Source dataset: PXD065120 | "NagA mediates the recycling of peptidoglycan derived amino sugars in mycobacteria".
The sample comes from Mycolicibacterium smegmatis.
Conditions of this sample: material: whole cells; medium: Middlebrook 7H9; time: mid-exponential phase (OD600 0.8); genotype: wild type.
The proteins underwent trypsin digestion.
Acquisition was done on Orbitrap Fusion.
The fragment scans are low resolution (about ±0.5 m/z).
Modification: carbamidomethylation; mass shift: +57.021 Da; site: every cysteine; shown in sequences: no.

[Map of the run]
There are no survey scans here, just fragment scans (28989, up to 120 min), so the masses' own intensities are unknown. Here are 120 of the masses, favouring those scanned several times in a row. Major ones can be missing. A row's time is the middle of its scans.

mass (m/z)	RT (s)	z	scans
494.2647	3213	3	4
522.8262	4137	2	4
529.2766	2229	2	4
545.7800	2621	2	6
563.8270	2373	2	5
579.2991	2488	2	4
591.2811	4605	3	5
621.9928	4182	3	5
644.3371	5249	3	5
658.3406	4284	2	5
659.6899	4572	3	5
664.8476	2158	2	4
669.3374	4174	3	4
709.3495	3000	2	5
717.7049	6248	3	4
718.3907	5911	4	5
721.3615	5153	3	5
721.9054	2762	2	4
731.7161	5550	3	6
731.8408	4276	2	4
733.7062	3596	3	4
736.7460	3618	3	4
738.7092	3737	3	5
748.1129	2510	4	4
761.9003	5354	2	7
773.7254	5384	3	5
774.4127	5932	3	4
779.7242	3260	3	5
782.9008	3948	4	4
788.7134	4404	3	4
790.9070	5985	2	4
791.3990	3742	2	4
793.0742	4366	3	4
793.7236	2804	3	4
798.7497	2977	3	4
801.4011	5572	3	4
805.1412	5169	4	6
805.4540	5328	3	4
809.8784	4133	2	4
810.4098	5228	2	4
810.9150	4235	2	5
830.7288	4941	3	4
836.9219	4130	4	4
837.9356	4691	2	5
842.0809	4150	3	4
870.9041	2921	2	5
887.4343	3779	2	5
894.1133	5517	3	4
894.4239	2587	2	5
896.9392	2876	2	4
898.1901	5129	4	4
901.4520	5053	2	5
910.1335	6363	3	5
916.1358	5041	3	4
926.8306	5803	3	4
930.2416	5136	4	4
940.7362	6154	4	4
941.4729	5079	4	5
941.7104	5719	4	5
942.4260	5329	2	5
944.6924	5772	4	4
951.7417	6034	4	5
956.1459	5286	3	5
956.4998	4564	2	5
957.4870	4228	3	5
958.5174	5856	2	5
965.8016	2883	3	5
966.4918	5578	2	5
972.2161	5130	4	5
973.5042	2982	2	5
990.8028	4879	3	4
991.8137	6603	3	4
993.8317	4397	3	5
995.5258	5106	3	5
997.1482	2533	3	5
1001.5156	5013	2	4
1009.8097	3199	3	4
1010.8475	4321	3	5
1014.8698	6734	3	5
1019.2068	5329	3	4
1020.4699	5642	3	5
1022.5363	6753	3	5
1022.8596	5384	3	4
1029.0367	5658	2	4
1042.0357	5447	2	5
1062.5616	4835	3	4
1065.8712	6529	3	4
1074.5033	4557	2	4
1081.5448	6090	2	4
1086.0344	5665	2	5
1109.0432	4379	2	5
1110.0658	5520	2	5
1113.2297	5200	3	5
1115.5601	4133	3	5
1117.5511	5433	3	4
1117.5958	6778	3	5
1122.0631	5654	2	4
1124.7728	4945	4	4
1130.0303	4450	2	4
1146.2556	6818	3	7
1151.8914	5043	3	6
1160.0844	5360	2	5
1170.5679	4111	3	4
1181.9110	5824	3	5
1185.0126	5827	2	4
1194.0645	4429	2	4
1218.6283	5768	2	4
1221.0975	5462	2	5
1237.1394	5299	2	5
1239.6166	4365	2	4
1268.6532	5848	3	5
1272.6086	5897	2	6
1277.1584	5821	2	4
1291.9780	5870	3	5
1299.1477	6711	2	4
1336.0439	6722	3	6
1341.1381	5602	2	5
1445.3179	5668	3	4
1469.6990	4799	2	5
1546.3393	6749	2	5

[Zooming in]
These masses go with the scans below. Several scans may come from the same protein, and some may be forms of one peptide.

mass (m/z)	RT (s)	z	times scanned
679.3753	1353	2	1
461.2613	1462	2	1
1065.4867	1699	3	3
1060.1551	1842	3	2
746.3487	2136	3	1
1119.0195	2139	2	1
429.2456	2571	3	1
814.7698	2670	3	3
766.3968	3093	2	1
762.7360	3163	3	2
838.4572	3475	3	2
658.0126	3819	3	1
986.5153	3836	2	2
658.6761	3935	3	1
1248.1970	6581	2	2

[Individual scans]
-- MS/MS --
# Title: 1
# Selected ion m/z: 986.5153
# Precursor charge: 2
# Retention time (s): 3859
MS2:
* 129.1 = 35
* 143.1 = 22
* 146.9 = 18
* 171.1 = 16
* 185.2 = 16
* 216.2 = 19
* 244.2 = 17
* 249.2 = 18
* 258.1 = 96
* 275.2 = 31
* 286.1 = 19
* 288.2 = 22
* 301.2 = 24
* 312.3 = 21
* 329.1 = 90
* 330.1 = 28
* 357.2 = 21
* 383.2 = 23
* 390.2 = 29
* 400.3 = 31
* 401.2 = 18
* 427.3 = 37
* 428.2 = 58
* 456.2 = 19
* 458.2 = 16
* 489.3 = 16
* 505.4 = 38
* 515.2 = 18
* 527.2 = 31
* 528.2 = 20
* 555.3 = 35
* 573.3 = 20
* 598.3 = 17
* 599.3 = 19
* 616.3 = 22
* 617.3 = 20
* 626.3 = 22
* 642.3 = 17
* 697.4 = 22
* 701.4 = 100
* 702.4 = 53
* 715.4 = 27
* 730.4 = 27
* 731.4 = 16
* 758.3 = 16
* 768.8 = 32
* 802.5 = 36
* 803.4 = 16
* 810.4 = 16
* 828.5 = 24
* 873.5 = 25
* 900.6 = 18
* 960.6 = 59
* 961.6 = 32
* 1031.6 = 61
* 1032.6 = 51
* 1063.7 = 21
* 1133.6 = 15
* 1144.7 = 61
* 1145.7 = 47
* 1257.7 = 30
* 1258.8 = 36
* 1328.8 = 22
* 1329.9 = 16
Plausible peptides:
- AADAVSEALLASATPVDDKK - 0.99
Marked peaks: 275.2 = y2, 390.2 = y3, 505.4 = y4, 701.4 = y6, 802.5 = y7, 873.5 = y8, 960.6 = y9, 1031.6 = y10, 1144.7 = y11, 573.3 = y11++, 1257.7 = y12, 1328.8 = y13, 143.1 = b2, 258.1 = b3, 329.1 = b4, 428.2 = b5, 515.2 = b6, 715.4 = b8, 828.5 = b9, 129.1 = y1-H2O, 626.3 = b7-H2O, 697.4 = b8-H2O, 810.4 = b9-H2O, 301.2 = a4, 400.3 = a5, 616.3 = a7, 702.4 = y6 13C, 803.4 = y7 13C, 961.6 = y9 13C, 1145.7 = y11 13C, 1329.9 = y13 13C

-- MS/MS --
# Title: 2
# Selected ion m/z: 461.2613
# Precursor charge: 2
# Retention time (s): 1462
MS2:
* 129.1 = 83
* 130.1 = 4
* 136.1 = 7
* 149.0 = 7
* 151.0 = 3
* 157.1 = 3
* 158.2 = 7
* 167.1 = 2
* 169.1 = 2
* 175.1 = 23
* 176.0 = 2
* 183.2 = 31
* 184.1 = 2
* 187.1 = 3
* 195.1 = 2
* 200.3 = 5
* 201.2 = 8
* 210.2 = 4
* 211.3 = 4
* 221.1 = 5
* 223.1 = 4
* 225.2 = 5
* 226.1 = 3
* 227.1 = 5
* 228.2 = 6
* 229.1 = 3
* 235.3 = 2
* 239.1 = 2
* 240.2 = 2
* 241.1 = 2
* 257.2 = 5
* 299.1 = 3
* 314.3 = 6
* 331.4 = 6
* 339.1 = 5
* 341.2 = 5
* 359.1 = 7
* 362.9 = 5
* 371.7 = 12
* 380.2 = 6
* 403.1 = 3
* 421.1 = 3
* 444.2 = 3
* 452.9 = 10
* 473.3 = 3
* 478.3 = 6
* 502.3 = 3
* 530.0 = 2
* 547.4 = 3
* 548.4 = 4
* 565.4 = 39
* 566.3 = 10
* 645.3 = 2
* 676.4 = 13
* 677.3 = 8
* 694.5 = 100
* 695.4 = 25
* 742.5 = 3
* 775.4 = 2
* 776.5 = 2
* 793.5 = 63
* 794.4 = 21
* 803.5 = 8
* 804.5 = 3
Plausible peptides:
- KVESFGVR - 0.99
Marked peaks: 175.1 = y1, 478.3 = y4, 565.4 = y5, 694.5 = y6, 793.5 = y7, 228.2 = b2, 158.2 = y1-NH3, 257.2 = y2-NH3, 314.3 = y3-NH3, 547.4 = y5-H2O, 548.4 = y5-NH3, 676.4 = y6-H2O, 775.4 = y7-H2O, 210.2 = b2-H2O, 211.3 = b2-NH3, 200.3 = a2, 566.3 = y5 13C, 695.4 = y6 13C, 794.4 = y7 13C

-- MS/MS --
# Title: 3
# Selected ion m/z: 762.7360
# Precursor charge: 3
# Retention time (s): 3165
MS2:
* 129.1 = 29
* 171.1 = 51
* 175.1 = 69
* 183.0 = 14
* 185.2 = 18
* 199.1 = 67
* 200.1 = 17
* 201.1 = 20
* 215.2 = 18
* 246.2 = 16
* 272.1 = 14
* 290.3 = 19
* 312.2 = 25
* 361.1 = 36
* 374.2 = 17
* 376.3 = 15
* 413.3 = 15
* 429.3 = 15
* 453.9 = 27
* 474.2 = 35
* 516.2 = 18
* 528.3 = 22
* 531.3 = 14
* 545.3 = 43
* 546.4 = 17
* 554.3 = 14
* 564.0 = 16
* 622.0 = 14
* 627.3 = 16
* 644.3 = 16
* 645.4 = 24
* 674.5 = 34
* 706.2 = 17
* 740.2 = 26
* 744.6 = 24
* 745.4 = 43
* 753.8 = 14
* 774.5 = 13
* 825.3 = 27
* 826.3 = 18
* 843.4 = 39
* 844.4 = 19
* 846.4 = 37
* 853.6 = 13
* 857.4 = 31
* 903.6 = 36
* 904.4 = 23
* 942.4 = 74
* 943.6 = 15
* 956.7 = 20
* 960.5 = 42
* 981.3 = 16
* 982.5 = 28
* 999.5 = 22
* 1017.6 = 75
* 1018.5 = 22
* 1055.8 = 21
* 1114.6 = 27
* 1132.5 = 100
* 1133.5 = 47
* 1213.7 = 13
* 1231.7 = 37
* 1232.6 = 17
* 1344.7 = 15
Plausible peptides:
- VVVNKDSTVIVDGGGTAEAIADR - 0.99
Marked peaks: 175.1 = y1, 290.3 = y2, 361.1 = y3, 474.2 = y4, 545.3 = y5, 674.5 = y6, 745.4 = y7, 846.4 = y8, 903.6 = y9, 960.5 = y10, 1017.6 = y11, 1132.5 = y12, 1231.7 = y13, 1344.7 = y14, 199.1 = b2, 843.4 = b8, 942.4 = b9, 272.1 = y2-H2O, 171.1 = a2, 528.3 = b10++ or y5-NH3, 999.5 = b21++ or y11-H2O, 546.4 = y5 13C, 844.4 = b8 13C, 904.4 = y9 13C, 943.6 = b9 13C, 1018.5 = y11 13C, 1133.5 = y12 13C, 1232.6 = y13 13C

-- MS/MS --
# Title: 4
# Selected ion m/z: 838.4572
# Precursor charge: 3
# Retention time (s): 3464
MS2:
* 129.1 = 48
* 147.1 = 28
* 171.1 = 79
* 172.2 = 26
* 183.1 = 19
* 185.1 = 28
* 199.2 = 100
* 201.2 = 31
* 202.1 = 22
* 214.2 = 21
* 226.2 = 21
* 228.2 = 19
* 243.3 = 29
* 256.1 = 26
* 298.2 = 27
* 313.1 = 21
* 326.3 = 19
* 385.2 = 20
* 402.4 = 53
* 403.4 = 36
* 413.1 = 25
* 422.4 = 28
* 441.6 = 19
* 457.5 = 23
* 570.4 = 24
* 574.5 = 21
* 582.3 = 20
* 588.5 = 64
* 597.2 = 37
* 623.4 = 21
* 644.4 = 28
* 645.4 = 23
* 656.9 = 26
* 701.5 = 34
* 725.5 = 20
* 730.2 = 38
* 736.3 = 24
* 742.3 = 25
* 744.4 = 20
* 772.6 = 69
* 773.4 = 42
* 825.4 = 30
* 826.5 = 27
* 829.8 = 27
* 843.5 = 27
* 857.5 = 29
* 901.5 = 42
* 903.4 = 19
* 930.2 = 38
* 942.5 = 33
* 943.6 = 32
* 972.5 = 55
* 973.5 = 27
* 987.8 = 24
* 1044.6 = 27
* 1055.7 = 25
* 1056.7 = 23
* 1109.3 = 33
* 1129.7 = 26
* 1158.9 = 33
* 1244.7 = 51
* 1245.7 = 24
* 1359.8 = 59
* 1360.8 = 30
Relative to scan 3, this peptide measures about 227.16 Da heavier. Recurring here: that scan's b2, b8 and b9. Shifted by that mass: that scan's y1 to 402.4 (y3 here), y3 to 588.5 (y5 here), y4 to 701.5 (y6 here), y5 to 772.6 (y7 here), y6 to 901.5 (y8 here).
Plausible peptides:
- VVVNKDSTVIVDGGGTAEAIADRVK - 0.99
Marked peaks: 147.1 = y1, 402.4 = y3, 588.5 = y5, 701.5 = y6, 772.6 = y7, 901.5 = y8, 972.5 = y9, 1244.7 = y13, 1359.8 = y14, 730.2 = y15++, 930.2 = y19++, 987.8 = y20++, 199.2 = b2, 298.2 = b3, 742.3 = b7, 843.5 = b8, 422.4 = b8++, 942.5 = b9, 1055.7 = b10, 129.1 = y1-H2O, 228.2 = y2-H2O, 385.2 = y3-NH3, 570.4 = y5-H2O, 725.5 = b7-NH3, 825.4 = b8-H2O, 171.1 = a2, 773.4 = y7 13C, 973.5 = y9 13C, 1245.7 = y13 13C, 1360.8 = y14 13C

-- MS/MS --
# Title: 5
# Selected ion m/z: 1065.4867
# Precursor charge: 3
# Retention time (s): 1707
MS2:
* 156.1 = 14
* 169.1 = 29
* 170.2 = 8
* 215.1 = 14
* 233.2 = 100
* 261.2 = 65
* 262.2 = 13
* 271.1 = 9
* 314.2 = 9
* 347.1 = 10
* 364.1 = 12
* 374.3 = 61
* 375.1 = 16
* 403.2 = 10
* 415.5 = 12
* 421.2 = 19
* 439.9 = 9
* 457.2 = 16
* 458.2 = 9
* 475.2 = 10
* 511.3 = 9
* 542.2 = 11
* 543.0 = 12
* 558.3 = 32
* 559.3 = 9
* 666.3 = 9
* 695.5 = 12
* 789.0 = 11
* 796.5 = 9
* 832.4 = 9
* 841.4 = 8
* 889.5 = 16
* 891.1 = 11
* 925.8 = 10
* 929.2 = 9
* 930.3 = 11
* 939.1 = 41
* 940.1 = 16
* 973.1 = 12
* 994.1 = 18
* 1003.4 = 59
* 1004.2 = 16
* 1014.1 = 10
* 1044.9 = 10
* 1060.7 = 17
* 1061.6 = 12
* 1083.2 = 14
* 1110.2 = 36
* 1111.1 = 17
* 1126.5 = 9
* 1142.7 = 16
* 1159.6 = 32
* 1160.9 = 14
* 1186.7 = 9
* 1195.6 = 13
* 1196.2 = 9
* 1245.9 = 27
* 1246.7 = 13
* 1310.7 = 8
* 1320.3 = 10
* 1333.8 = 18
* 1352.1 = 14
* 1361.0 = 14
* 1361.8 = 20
Plausible peptides:
- M(+15.99)ILTTETAVVDKPADEDEHGHGHHHGHAH - 0.99
Marked peaks: 156.1 = y1, 364.1 = y3, 421.2 = y4, 558.3 = y5, 695.5 = y6, 832.4 = y7, 889.5 = y8, 939.1 = y17++, 1003.4 = y18++, 1060.7 = y19++, 1110.2 = y20++, 1159.6 = y21++, 1245.9 = y23++, 1361.0 = y25++, 261.2 = b2, 374.3 = b3, 475.2 = b4, 925.8 = b25+++, 1014.1 = b28+++, 403.2 = y4-H2O, 994.1 = y18-H2O++, 457.2 = b4-H2O, 233.2 = a2, 375.1 = b3 13C, 559.3 = y5 13C

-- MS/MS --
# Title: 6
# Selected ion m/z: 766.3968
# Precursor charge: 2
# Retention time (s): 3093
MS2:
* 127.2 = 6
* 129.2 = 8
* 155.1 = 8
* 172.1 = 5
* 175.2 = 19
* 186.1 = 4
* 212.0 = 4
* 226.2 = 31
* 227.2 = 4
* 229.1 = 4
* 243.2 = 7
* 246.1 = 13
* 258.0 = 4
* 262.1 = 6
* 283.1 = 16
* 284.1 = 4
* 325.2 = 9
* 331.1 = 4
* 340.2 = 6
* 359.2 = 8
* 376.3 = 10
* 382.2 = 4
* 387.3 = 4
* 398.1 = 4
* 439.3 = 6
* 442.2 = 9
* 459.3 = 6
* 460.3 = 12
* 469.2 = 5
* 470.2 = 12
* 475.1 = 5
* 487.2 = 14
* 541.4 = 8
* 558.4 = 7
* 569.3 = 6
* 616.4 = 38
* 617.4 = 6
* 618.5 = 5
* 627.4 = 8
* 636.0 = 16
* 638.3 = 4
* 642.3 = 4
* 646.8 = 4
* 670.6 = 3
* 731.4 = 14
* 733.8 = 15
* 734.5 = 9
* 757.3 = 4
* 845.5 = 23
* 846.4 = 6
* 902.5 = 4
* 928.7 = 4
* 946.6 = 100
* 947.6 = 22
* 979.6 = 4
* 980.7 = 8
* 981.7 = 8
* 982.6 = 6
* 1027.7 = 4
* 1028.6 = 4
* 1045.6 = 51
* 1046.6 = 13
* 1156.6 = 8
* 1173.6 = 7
Plausible peptides:
- FGGPQVTNDGVTIAR - 0.99
Marked peaks: 175.2 = y1, 246.1 = y2, 460.3 = y4, 616.4 = y6, 731.4 = y7, 845.5 = y8, 946.6 = y9, 1045.6 = y10, 636.0 = y12++, 262.1 = b3, 487.2 = b5, 229.1 = y2-NH3, 541.4 = y5-H2O, 1027.7 = y10-H2O, 1028.6 = y10-NH3, 469.2 = b5-H2O, 470.2 = b5-NH3, 569.3 = b6-NH3, 331.1 = a4, 459.3 = a5, 558.4 = a6, 359.2 = y3 or b4, 1156.6 = y11-NH3 or b12-NH3, 617.4 = y6 13C, 846.4 = y8 13C, 947.6 = y9 13C, 1046.6 = y10 13C

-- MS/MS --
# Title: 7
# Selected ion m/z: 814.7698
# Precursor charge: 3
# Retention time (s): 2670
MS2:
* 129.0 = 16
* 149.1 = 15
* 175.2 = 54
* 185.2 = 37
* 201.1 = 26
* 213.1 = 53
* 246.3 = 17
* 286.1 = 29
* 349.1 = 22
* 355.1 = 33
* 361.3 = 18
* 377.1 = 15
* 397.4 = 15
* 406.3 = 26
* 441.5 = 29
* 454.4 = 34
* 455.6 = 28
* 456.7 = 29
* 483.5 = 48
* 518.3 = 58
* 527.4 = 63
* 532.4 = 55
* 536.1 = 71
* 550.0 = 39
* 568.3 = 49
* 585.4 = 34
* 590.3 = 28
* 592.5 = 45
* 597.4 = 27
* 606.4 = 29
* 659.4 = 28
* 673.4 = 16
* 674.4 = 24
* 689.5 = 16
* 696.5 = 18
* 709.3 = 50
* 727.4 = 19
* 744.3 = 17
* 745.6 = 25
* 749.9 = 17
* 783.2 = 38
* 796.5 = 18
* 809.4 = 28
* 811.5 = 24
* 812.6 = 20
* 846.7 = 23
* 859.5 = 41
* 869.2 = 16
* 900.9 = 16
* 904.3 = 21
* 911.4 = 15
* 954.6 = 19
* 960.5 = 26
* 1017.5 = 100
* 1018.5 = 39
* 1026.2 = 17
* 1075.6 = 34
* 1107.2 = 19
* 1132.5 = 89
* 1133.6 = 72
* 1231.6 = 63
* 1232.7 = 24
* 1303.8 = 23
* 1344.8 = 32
Relative to scan 3, this peptide measures about 156.10 Da heavier. Recurring here: scan 3's y3, y6, y7, y10, y11, y12, y13 and y14. Moved by the same mass: that scan's b2 to 355.1 (b3 here).
Plausible peptides:
- RVVVNKDSTVIVDGGGTAEAIADR - 0.99
Marked peaks: 175.2 = y1, 361.3 = y3, 674.4 = y6, 745.6 = y7, 960.5 = y10, 1017.5 = y11, 1132.5 = y12, 1231.6 = y13, 1344.8 = y14, 355.1 = b3, 454.4 = b4, 568.3 = b5, 696.5 = b6, 349.1 = b6++, 811.5 = b7, 406.3 = b7++, 550.0 = b10++, 606.4 = b11++, 727.4 = y7-H2O, 129.0 = a1 or b2++, 1018.5 = y11 13C, 1133.6 = y12 13C, 1232.7 = y13 13C

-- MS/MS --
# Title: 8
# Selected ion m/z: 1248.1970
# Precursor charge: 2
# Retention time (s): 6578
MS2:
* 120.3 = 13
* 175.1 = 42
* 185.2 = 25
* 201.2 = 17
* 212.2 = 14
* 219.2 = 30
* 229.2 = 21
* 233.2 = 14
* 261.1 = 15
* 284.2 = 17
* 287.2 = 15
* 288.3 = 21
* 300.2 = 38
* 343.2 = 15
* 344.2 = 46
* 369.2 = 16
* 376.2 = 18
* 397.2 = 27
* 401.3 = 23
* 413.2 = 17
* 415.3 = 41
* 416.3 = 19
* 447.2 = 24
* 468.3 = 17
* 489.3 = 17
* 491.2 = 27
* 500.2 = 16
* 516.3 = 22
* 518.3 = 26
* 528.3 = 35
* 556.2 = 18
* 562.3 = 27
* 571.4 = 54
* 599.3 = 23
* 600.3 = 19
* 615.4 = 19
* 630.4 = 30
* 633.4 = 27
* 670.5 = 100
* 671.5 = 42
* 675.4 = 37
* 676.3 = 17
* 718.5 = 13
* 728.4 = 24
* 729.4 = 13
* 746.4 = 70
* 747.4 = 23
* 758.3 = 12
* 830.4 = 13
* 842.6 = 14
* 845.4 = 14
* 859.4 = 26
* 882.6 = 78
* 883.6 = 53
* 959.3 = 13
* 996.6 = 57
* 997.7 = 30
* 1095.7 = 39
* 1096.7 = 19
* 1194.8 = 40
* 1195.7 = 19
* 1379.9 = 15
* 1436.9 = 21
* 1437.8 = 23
Plausible peptides:
- AFLDDLAIVTGGQVVNPDVGLLLR - 0.99
Marked peaks: 175.1 = y1, 288.3 = y2, 401.3 = y3, 571.4 = y5, 670.5 = y6, 882.6 = y8, 996.6 = y9, 1095.7 = y10, 1194.8 = y11, 1379.9 = y13, 1436.9 = y14, 219.2 = b2, 447.2 = b4, 562.3 = b5, 675.4 = b6, 746.4 = b7, 859.4 = b8, 201.2 = b2-H2O, 728.4 = b7-H2O, 718.5 = a7, 671.5 = y6 13C, 676.3 = b6 13C, 729.4 = b7-H2O 13C, 747.4 = b7 13C, 883.6 = y8 13C, 997.7 = y9 13C, 1096.7 = y10 13C, 1195.7 = y11 13C, 1437.8 = y14 13C

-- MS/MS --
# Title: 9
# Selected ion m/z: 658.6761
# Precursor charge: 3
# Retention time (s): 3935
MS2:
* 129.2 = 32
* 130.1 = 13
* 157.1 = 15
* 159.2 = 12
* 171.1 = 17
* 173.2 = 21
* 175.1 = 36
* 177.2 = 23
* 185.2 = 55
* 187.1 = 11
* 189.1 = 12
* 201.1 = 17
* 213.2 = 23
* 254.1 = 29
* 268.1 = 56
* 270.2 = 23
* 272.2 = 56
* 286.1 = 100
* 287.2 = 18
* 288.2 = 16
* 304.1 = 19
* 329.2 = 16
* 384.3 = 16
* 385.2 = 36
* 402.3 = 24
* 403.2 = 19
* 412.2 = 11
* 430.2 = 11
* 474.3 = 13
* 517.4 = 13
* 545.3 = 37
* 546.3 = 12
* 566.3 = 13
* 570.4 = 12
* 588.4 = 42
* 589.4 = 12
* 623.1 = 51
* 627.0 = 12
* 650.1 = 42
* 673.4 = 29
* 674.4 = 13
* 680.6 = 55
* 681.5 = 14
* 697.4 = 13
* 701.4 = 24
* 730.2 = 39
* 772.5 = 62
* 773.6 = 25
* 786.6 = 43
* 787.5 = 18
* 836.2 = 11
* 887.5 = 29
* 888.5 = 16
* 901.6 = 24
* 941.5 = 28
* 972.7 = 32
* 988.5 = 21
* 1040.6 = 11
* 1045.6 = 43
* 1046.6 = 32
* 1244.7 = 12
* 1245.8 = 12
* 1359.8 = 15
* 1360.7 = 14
Compared with scan 4, this peptide measures about 539.34 Da lighter. The peaks in common include that scan's y5, y6, y7, y8, y9, y13, y14 and y15++. Moved by the same mass: that scan's b8 to 304.1 (b3 here).
Plausible peptides:
- DSTVIVDGGGTAEAIADRVK - 0.99
Marked peaks: 402.3 = y3, 517.4 = y4, 588.4 = y5, 701.4 = y6, 772.5 = y7, 901.6 = y8, 972.7 = y9, 1244.7 = y13, 623.1 = y13++, 1359.8 = y14, 680.6 = y14++, 730.2 = y15++, 786.6 = y16++, 836.2 = y17++, 304.1 = b3, 129.2 = y1-H2O, 384.3 = y3-H2O, 570.4 = y5-H2O, 286.1 = b3-H2O, 385.2 = b4-H2O, 175.1 = a2, 589.4 = y5 13C, 773.6 = y7 13C, 1245.8 = y13 13C, 1360.7 = y14 13C

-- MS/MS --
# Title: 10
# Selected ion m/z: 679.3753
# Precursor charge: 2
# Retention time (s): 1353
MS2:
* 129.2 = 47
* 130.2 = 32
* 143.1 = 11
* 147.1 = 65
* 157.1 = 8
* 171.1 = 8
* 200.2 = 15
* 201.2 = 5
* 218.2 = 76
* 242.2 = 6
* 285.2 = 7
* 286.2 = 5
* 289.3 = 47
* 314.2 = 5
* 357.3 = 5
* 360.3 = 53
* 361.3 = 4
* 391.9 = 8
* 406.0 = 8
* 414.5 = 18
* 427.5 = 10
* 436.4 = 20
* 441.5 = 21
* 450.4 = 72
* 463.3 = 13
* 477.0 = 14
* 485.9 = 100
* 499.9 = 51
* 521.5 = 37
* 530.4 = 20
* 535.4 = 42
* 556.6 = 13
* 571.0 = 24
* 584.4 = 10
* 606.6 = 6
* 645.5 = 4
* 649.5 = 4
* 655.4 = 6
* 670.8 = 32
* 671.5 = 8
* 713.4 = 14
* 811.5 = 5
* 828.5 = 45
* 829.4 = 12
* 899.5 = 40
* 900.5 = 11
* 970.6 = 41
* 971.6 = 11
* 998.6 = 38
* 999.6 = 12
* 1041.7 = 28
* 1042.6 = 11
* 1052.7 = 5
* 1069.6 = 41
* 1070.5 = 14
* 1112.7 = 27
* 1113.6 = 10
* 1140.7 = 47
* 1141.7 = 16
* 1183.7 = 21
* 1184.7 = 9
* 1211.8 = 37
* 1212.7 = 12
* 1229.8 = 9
Plausible peptides:
- RKEAVEDAVAAAK - 0.99
Marked peaks: 147.1 = y1, 218.2 = y2, 289.3 = y3, 360.3 = y4, 530.4 = y6, 645.5 = y7, 285.2 = b2, 414.5 = b3, 584.4 = b5, 713.4 = b6, 357.3 = b6++, 828.5 = b7, 899.5 = b8, 450.4 = b8++, 998.6 = b9, 499.9 = b9++, 1069.6 = b10, 535.4 = b10++, 1140.7 = b11, 571.0 = b11++, 1211.8 = b12, 606.6 = b12++, 200.2 = y2-H2O, 314.2 = y7-H2O++, 811.5 = b7-NH3, 1052.7 = b10-NH3, 129.2 = a1, 1041.7 = a10, 1112.7 = a11, 1183.7 = y12-H2O or a12, 670.8 = parent-H2O++, 361.3 = y4 13C, 829.4 = b7 13C, 900.5 = b8 13C, 999.6 = b9 13C, 1070.5 = b10 13C, 1141.7 = b11 13C, 1212.7 = b12 13C

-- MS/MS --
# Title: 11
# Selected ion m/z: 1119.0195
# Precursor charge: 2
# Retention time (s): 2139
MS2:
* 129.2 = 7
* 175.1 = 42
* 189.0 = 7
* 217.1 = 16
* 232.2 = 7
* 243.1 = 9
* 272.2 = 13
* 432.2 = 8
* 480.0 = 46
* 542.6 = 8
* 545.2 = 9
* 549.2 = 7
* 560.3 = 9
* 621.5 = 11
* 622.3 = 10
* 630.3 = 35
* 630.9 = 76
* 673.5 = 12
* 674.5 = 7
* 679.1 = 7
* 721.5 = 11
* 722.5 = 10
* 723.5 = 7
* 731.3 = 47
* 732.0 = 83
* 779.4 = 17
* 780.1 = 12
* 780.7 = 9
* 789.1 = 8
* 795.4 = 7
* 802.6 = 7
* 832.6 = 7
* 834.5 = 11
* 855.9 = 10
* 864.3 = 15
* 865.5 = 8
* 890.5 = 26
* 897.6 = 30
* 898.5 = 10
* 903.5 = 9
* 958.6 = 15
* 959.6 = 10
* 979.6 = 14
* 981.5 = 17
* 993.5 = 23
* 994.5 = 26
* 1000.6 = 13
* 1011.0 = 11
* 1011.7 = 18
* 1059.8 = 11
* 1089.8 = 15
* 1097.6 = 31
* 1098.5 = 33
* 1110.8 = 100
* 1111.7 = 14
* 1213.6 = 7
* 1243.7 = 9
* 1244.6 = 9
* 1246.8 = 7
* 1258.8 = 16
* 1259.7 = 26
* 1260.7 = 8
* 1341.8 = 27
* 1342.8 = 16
Plausible peptides:
- SEIETTDSDWDREKLQER - 0.99
Marked peaks: 175.1 = y1, 432.2 = y3, 545.2 = y4, 673.5 = y5, 802.6 = y6, 958.6 = y7, 1259.7 = y9, 630.3 = y9++, 731.3 = y11++, 789.1 = y12++, 1011.0 = y16++, 217.1 = b2, 560.3 = b5, 903.5 = b15++, 621.5 = y9-H2O++, 679.1 = y10-H2O++, 780.1 = y12-H2O++, 189.0 = a2, 1110.8 = parent-NH3++, 674.5 = y5 13C, 959.6 = y7 13C, 1260.7 = y9 13C

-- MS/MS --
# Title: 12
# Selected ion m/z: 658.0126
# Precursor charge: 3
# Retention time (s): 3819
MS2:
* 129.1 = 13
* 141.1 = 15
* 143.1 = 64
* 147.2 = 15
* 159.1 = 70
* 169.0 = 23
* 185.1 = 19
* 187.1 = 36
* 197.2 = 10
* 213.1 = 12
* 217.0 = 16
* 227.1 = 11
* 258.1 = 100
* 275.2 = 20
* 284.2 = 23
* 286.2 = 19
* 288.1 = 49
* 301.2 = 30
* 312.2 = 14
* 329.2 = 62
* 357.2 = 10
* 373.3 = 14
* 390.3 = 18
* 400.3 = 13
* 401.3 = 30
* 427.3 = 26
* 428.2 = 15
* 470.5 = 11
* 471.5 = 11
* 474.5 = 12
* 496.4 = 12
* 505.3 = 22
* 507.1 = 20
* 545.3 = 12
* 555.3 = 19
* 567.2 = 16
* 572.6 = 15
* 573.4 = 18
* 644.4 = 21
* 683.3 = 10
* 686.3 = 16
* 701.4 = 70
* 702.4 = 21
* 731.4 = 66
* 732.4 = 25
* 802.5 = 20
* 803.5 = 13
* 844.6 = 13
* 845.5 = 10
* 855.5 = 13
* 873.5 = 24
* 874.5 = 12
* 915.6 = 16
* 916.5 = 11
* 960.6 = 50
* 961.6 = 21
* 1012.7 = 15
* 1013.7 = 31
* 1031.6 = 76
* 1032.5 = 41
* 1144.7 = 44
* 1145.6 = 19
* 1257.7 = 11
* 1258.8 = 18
Same neutral mass as scan 1, in a different charge state. Shared peaks include that scan's y4, y6, y7, y8, y9, y10, y11 and y12.
Plausible peptides:
- AADAVSEALLASATPVDDKK - 0.99
Marked peaks: 147.2 = y1, 275.2 = y2, 390.3 = y3, 505.3 = y4, 701.4 = y6, 802.5 = y7, 873.5 = y8, 960.6 = y9, 1031.6 = y10, 1144.7 = y11, 1257.7 = y12, 915.6 = y18++, 143.1 = b2, 258.1 = b3, 329.2 = b4, 644.4 = b7, 471.5 = b10++, 1012.7 = b11, 507.1 = b11++, 129.1 = y1-H2O, 855.5 = y8-H2O, 301.2 = a4, 400.3 = a5, 572.6 = y17+++ or y11++, 702.4 = y6 13C, 803.5 = y7 13C, 874.5 = y8 13C, 961.6 = y9 13C, 1032.5 = y10 13C, 1145.6 = y11 13C

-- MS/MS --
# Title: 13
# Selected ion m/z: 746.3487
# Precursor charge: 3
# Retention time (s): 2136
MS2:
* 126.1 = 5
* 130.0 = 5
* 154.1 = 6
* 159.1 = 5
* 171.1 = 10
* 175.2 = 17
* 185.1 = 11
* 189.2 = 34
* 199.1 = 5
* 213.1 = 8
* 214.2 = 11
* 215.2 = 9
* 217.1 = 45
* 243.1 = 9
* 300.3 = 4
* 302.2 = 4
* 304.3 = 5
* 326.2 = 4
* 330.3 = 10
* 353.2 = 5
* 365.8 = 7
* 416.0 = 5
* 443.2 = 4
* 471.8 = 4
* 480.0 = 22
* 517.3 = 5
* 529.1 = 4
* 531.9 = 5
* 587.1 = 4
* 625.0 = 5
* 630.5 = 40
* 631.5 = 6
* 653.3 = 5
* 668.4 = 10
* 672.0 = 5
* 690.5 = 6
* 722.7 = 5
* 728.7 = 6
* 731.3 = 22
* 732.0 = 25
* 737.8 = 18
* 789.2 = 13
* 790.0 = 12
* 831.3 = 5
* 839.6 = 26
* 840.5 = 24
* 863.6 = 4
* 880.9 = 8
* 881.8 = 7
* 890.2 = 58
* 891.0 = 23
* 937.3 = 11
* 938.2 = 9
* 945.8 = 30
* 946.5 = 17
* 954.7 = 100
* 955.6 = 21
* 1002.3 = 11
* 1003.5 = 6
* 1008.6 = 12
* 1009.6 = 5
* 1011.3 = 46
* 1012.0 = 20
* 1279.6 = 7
The same neutral mass as scan 11, at another charge and at about the same time. Shared peaks include scan 11's b2, y1, y9++, y11++, y12++ and y16++.
Plausible peptides:
- SEIETTDSDWDREKLQER - 0.99
Marked peaks: 175.2 = y1, 304.3 = y2, 480.0 = y7++, 630.5 = y9++, 731.3 = y11++, 789.2 = y12++, 839.6 = y13++, 890.2 = y14++, 954.7 = y15++, 1011.3 = y16++, 217.1 = b2, 330.3 = b3, 863.6 = b8, 1279.6 = b11, 880.9 = y14-H2O++, 199.1 = b2-H2O, 189.2 = a2, 302.2 = a3, 159.1 = W immonium

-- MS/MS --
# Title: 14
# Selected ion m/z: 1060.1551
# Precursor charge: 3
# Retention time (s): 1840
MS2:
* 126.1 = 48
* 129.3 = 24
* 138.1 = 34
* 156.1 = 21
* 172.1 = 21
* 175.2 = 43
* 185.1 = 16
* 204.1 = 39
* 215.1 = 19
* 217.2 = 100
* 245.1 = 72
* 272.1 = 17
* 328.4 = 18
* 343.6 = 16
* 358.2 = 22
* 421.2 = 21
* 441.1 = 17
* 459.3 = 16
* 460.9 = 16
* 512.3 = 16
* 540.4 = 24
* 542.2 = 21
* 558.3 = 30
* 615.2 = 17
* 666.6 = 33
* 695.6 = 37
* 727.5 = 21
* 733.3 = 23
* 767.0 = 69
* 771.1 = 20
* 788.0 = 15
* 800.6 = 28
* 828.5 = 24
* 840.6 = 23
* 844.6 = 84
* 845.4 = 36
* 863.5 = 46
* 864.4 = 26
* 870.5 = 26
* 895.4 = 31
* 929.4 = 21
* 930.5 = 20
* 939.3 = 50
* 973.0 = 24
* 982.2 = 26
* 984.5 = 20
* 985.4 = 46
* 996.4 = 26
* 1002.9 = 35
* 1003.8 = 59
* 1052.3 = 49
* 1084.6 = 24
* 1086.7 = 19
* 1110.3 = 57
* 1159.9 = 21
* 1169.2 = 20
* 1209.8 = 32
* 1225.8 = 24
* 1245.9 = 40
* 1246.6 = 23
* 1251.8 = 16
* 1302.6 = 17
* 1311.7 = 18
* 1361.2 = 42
Relative to scan 5, the neutral mass is about 15.99 Da lighter. Shared peaks include scan 5's y1, y4, y5, y6, y20++, y21++ and y23++. Shifted by that mass: scan 5's b2 to 245.1, b3 to 358.2, b4 to 459.3.
Plausible peptides:
- MILTTETAVVDKPADEDEHGHGHHHGHAH - 0.90
Marked peaks: 156.1 = y1, 421.2 = y4, 558.3 = y5, 695.6 = y6, 1002.9 = y18++, 1110.3 = y20++, 1159.9 = y21++, 1245.9 = y23++, 245.1 = b2, 358.2 = b3, 459.3 = b4, 138.1 = y1-H2O, 540.4 = y5-H2O, 217.2 = a2, 542.2 = y10++ or b5-H2O, 939.3 = y17++ or b26+++

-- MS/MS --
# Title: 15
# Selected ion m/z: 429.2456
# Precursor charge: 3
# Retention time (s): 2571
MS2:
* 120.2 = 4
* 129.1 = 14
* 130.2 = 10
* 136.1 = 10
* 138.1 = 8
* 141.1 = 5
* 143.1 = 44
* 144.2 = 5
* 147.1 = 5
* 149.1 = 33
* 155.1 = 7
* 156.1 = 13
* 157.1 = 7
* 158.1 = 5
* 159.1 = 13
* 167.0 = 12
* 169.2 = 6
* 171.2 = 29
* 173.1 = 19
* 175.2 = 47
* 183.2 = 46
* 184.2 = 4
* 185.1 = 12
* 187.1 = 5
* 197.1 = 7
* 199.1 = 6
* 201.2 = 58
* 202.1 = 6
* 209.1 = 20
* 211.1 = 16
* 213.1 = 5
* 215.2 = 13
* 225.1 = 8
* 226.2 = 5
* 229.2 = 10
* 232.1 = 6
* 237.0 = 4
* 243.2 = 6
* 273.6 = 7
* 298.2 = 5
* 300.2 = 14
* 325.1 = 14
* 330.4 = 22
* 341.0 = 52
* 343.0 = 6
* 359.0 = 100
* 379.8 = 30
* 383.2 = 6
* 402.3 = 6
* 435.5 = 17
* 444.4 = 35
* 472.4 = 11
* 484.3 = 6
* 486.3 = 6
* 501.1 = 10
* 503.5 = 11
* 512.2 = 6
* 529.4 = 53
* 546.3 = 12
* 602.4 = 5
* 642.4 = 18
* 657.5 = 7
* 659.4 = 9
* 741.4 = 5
Plausible peptides:
- EVGLEVLGSARR - 0.99
Marked peaks: 175.2 = y1, 402.3 = y3, 546.3 = y5, 659.4 = y6, 330.4 = y6++, 379.8 = y7++, 444.4 = y8++, 501.1 = y9++, 529.4 = y10++, 229.2 = b2, 642.4 = y6-NH3, 211.1 = b2-H2O, 201.2 = a2

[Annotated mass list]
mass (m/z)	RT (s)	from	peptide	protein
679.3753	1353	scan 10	RKEAVEDAVAAAK	groEL1
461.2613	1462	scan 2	KVESFGVR	2-keto-4-pentenoate hydratase (A0R4S8)
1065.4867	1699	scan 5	M(+15.99)ILTTETAVVDKPADEDEHGHGHHHGHAH	groEL1
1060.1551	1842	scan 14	MILTTETAVVDKPADEDEHGHGHHHGHAH	groEL1
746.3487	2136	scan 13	SEIETTDSDWDREKLQER	groEL1
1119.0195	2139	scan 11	SEIETTDSDWDREKLQER	groEL1
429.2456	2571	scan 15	EVGLEVLGSARR	groEL1
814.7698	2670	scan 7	RVVVNKDSTVIVDGGGTAEAIADR	groEL1
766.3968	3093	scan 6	FGGPQVTNDGVTIAR	groEL1
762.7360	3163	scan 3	VVVNKDSTVIVDGGGTAEAIADR	groEL1
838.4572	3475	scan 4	VVVNKDSTVIVDGGGTAEAIADRVK	groEL1
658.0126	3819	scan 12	AADAVSEALLASATPVDDKK	groEL1
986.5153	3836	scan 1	AADAVSEALLASATPVDDKK	groEL1
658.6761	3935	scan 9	DSTVIVDGGGTAEAIADRVK	groEL1
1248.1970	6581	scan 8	AFLDDLAIVTGGQVVNPDVGLLLR	groEL1

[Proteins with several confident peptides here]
- Scans 1, 3, 4, 5, 6, 7, 8, 9, 10, 11, 12, 13, 14 and 15: 11 peptides of Chaperonin GroEL 1 (groEL1, A0QSS4). These scans cover residues 43-57, 122-141, 285-345, 349-366, 390-402 and 512-540 of its 540 residues.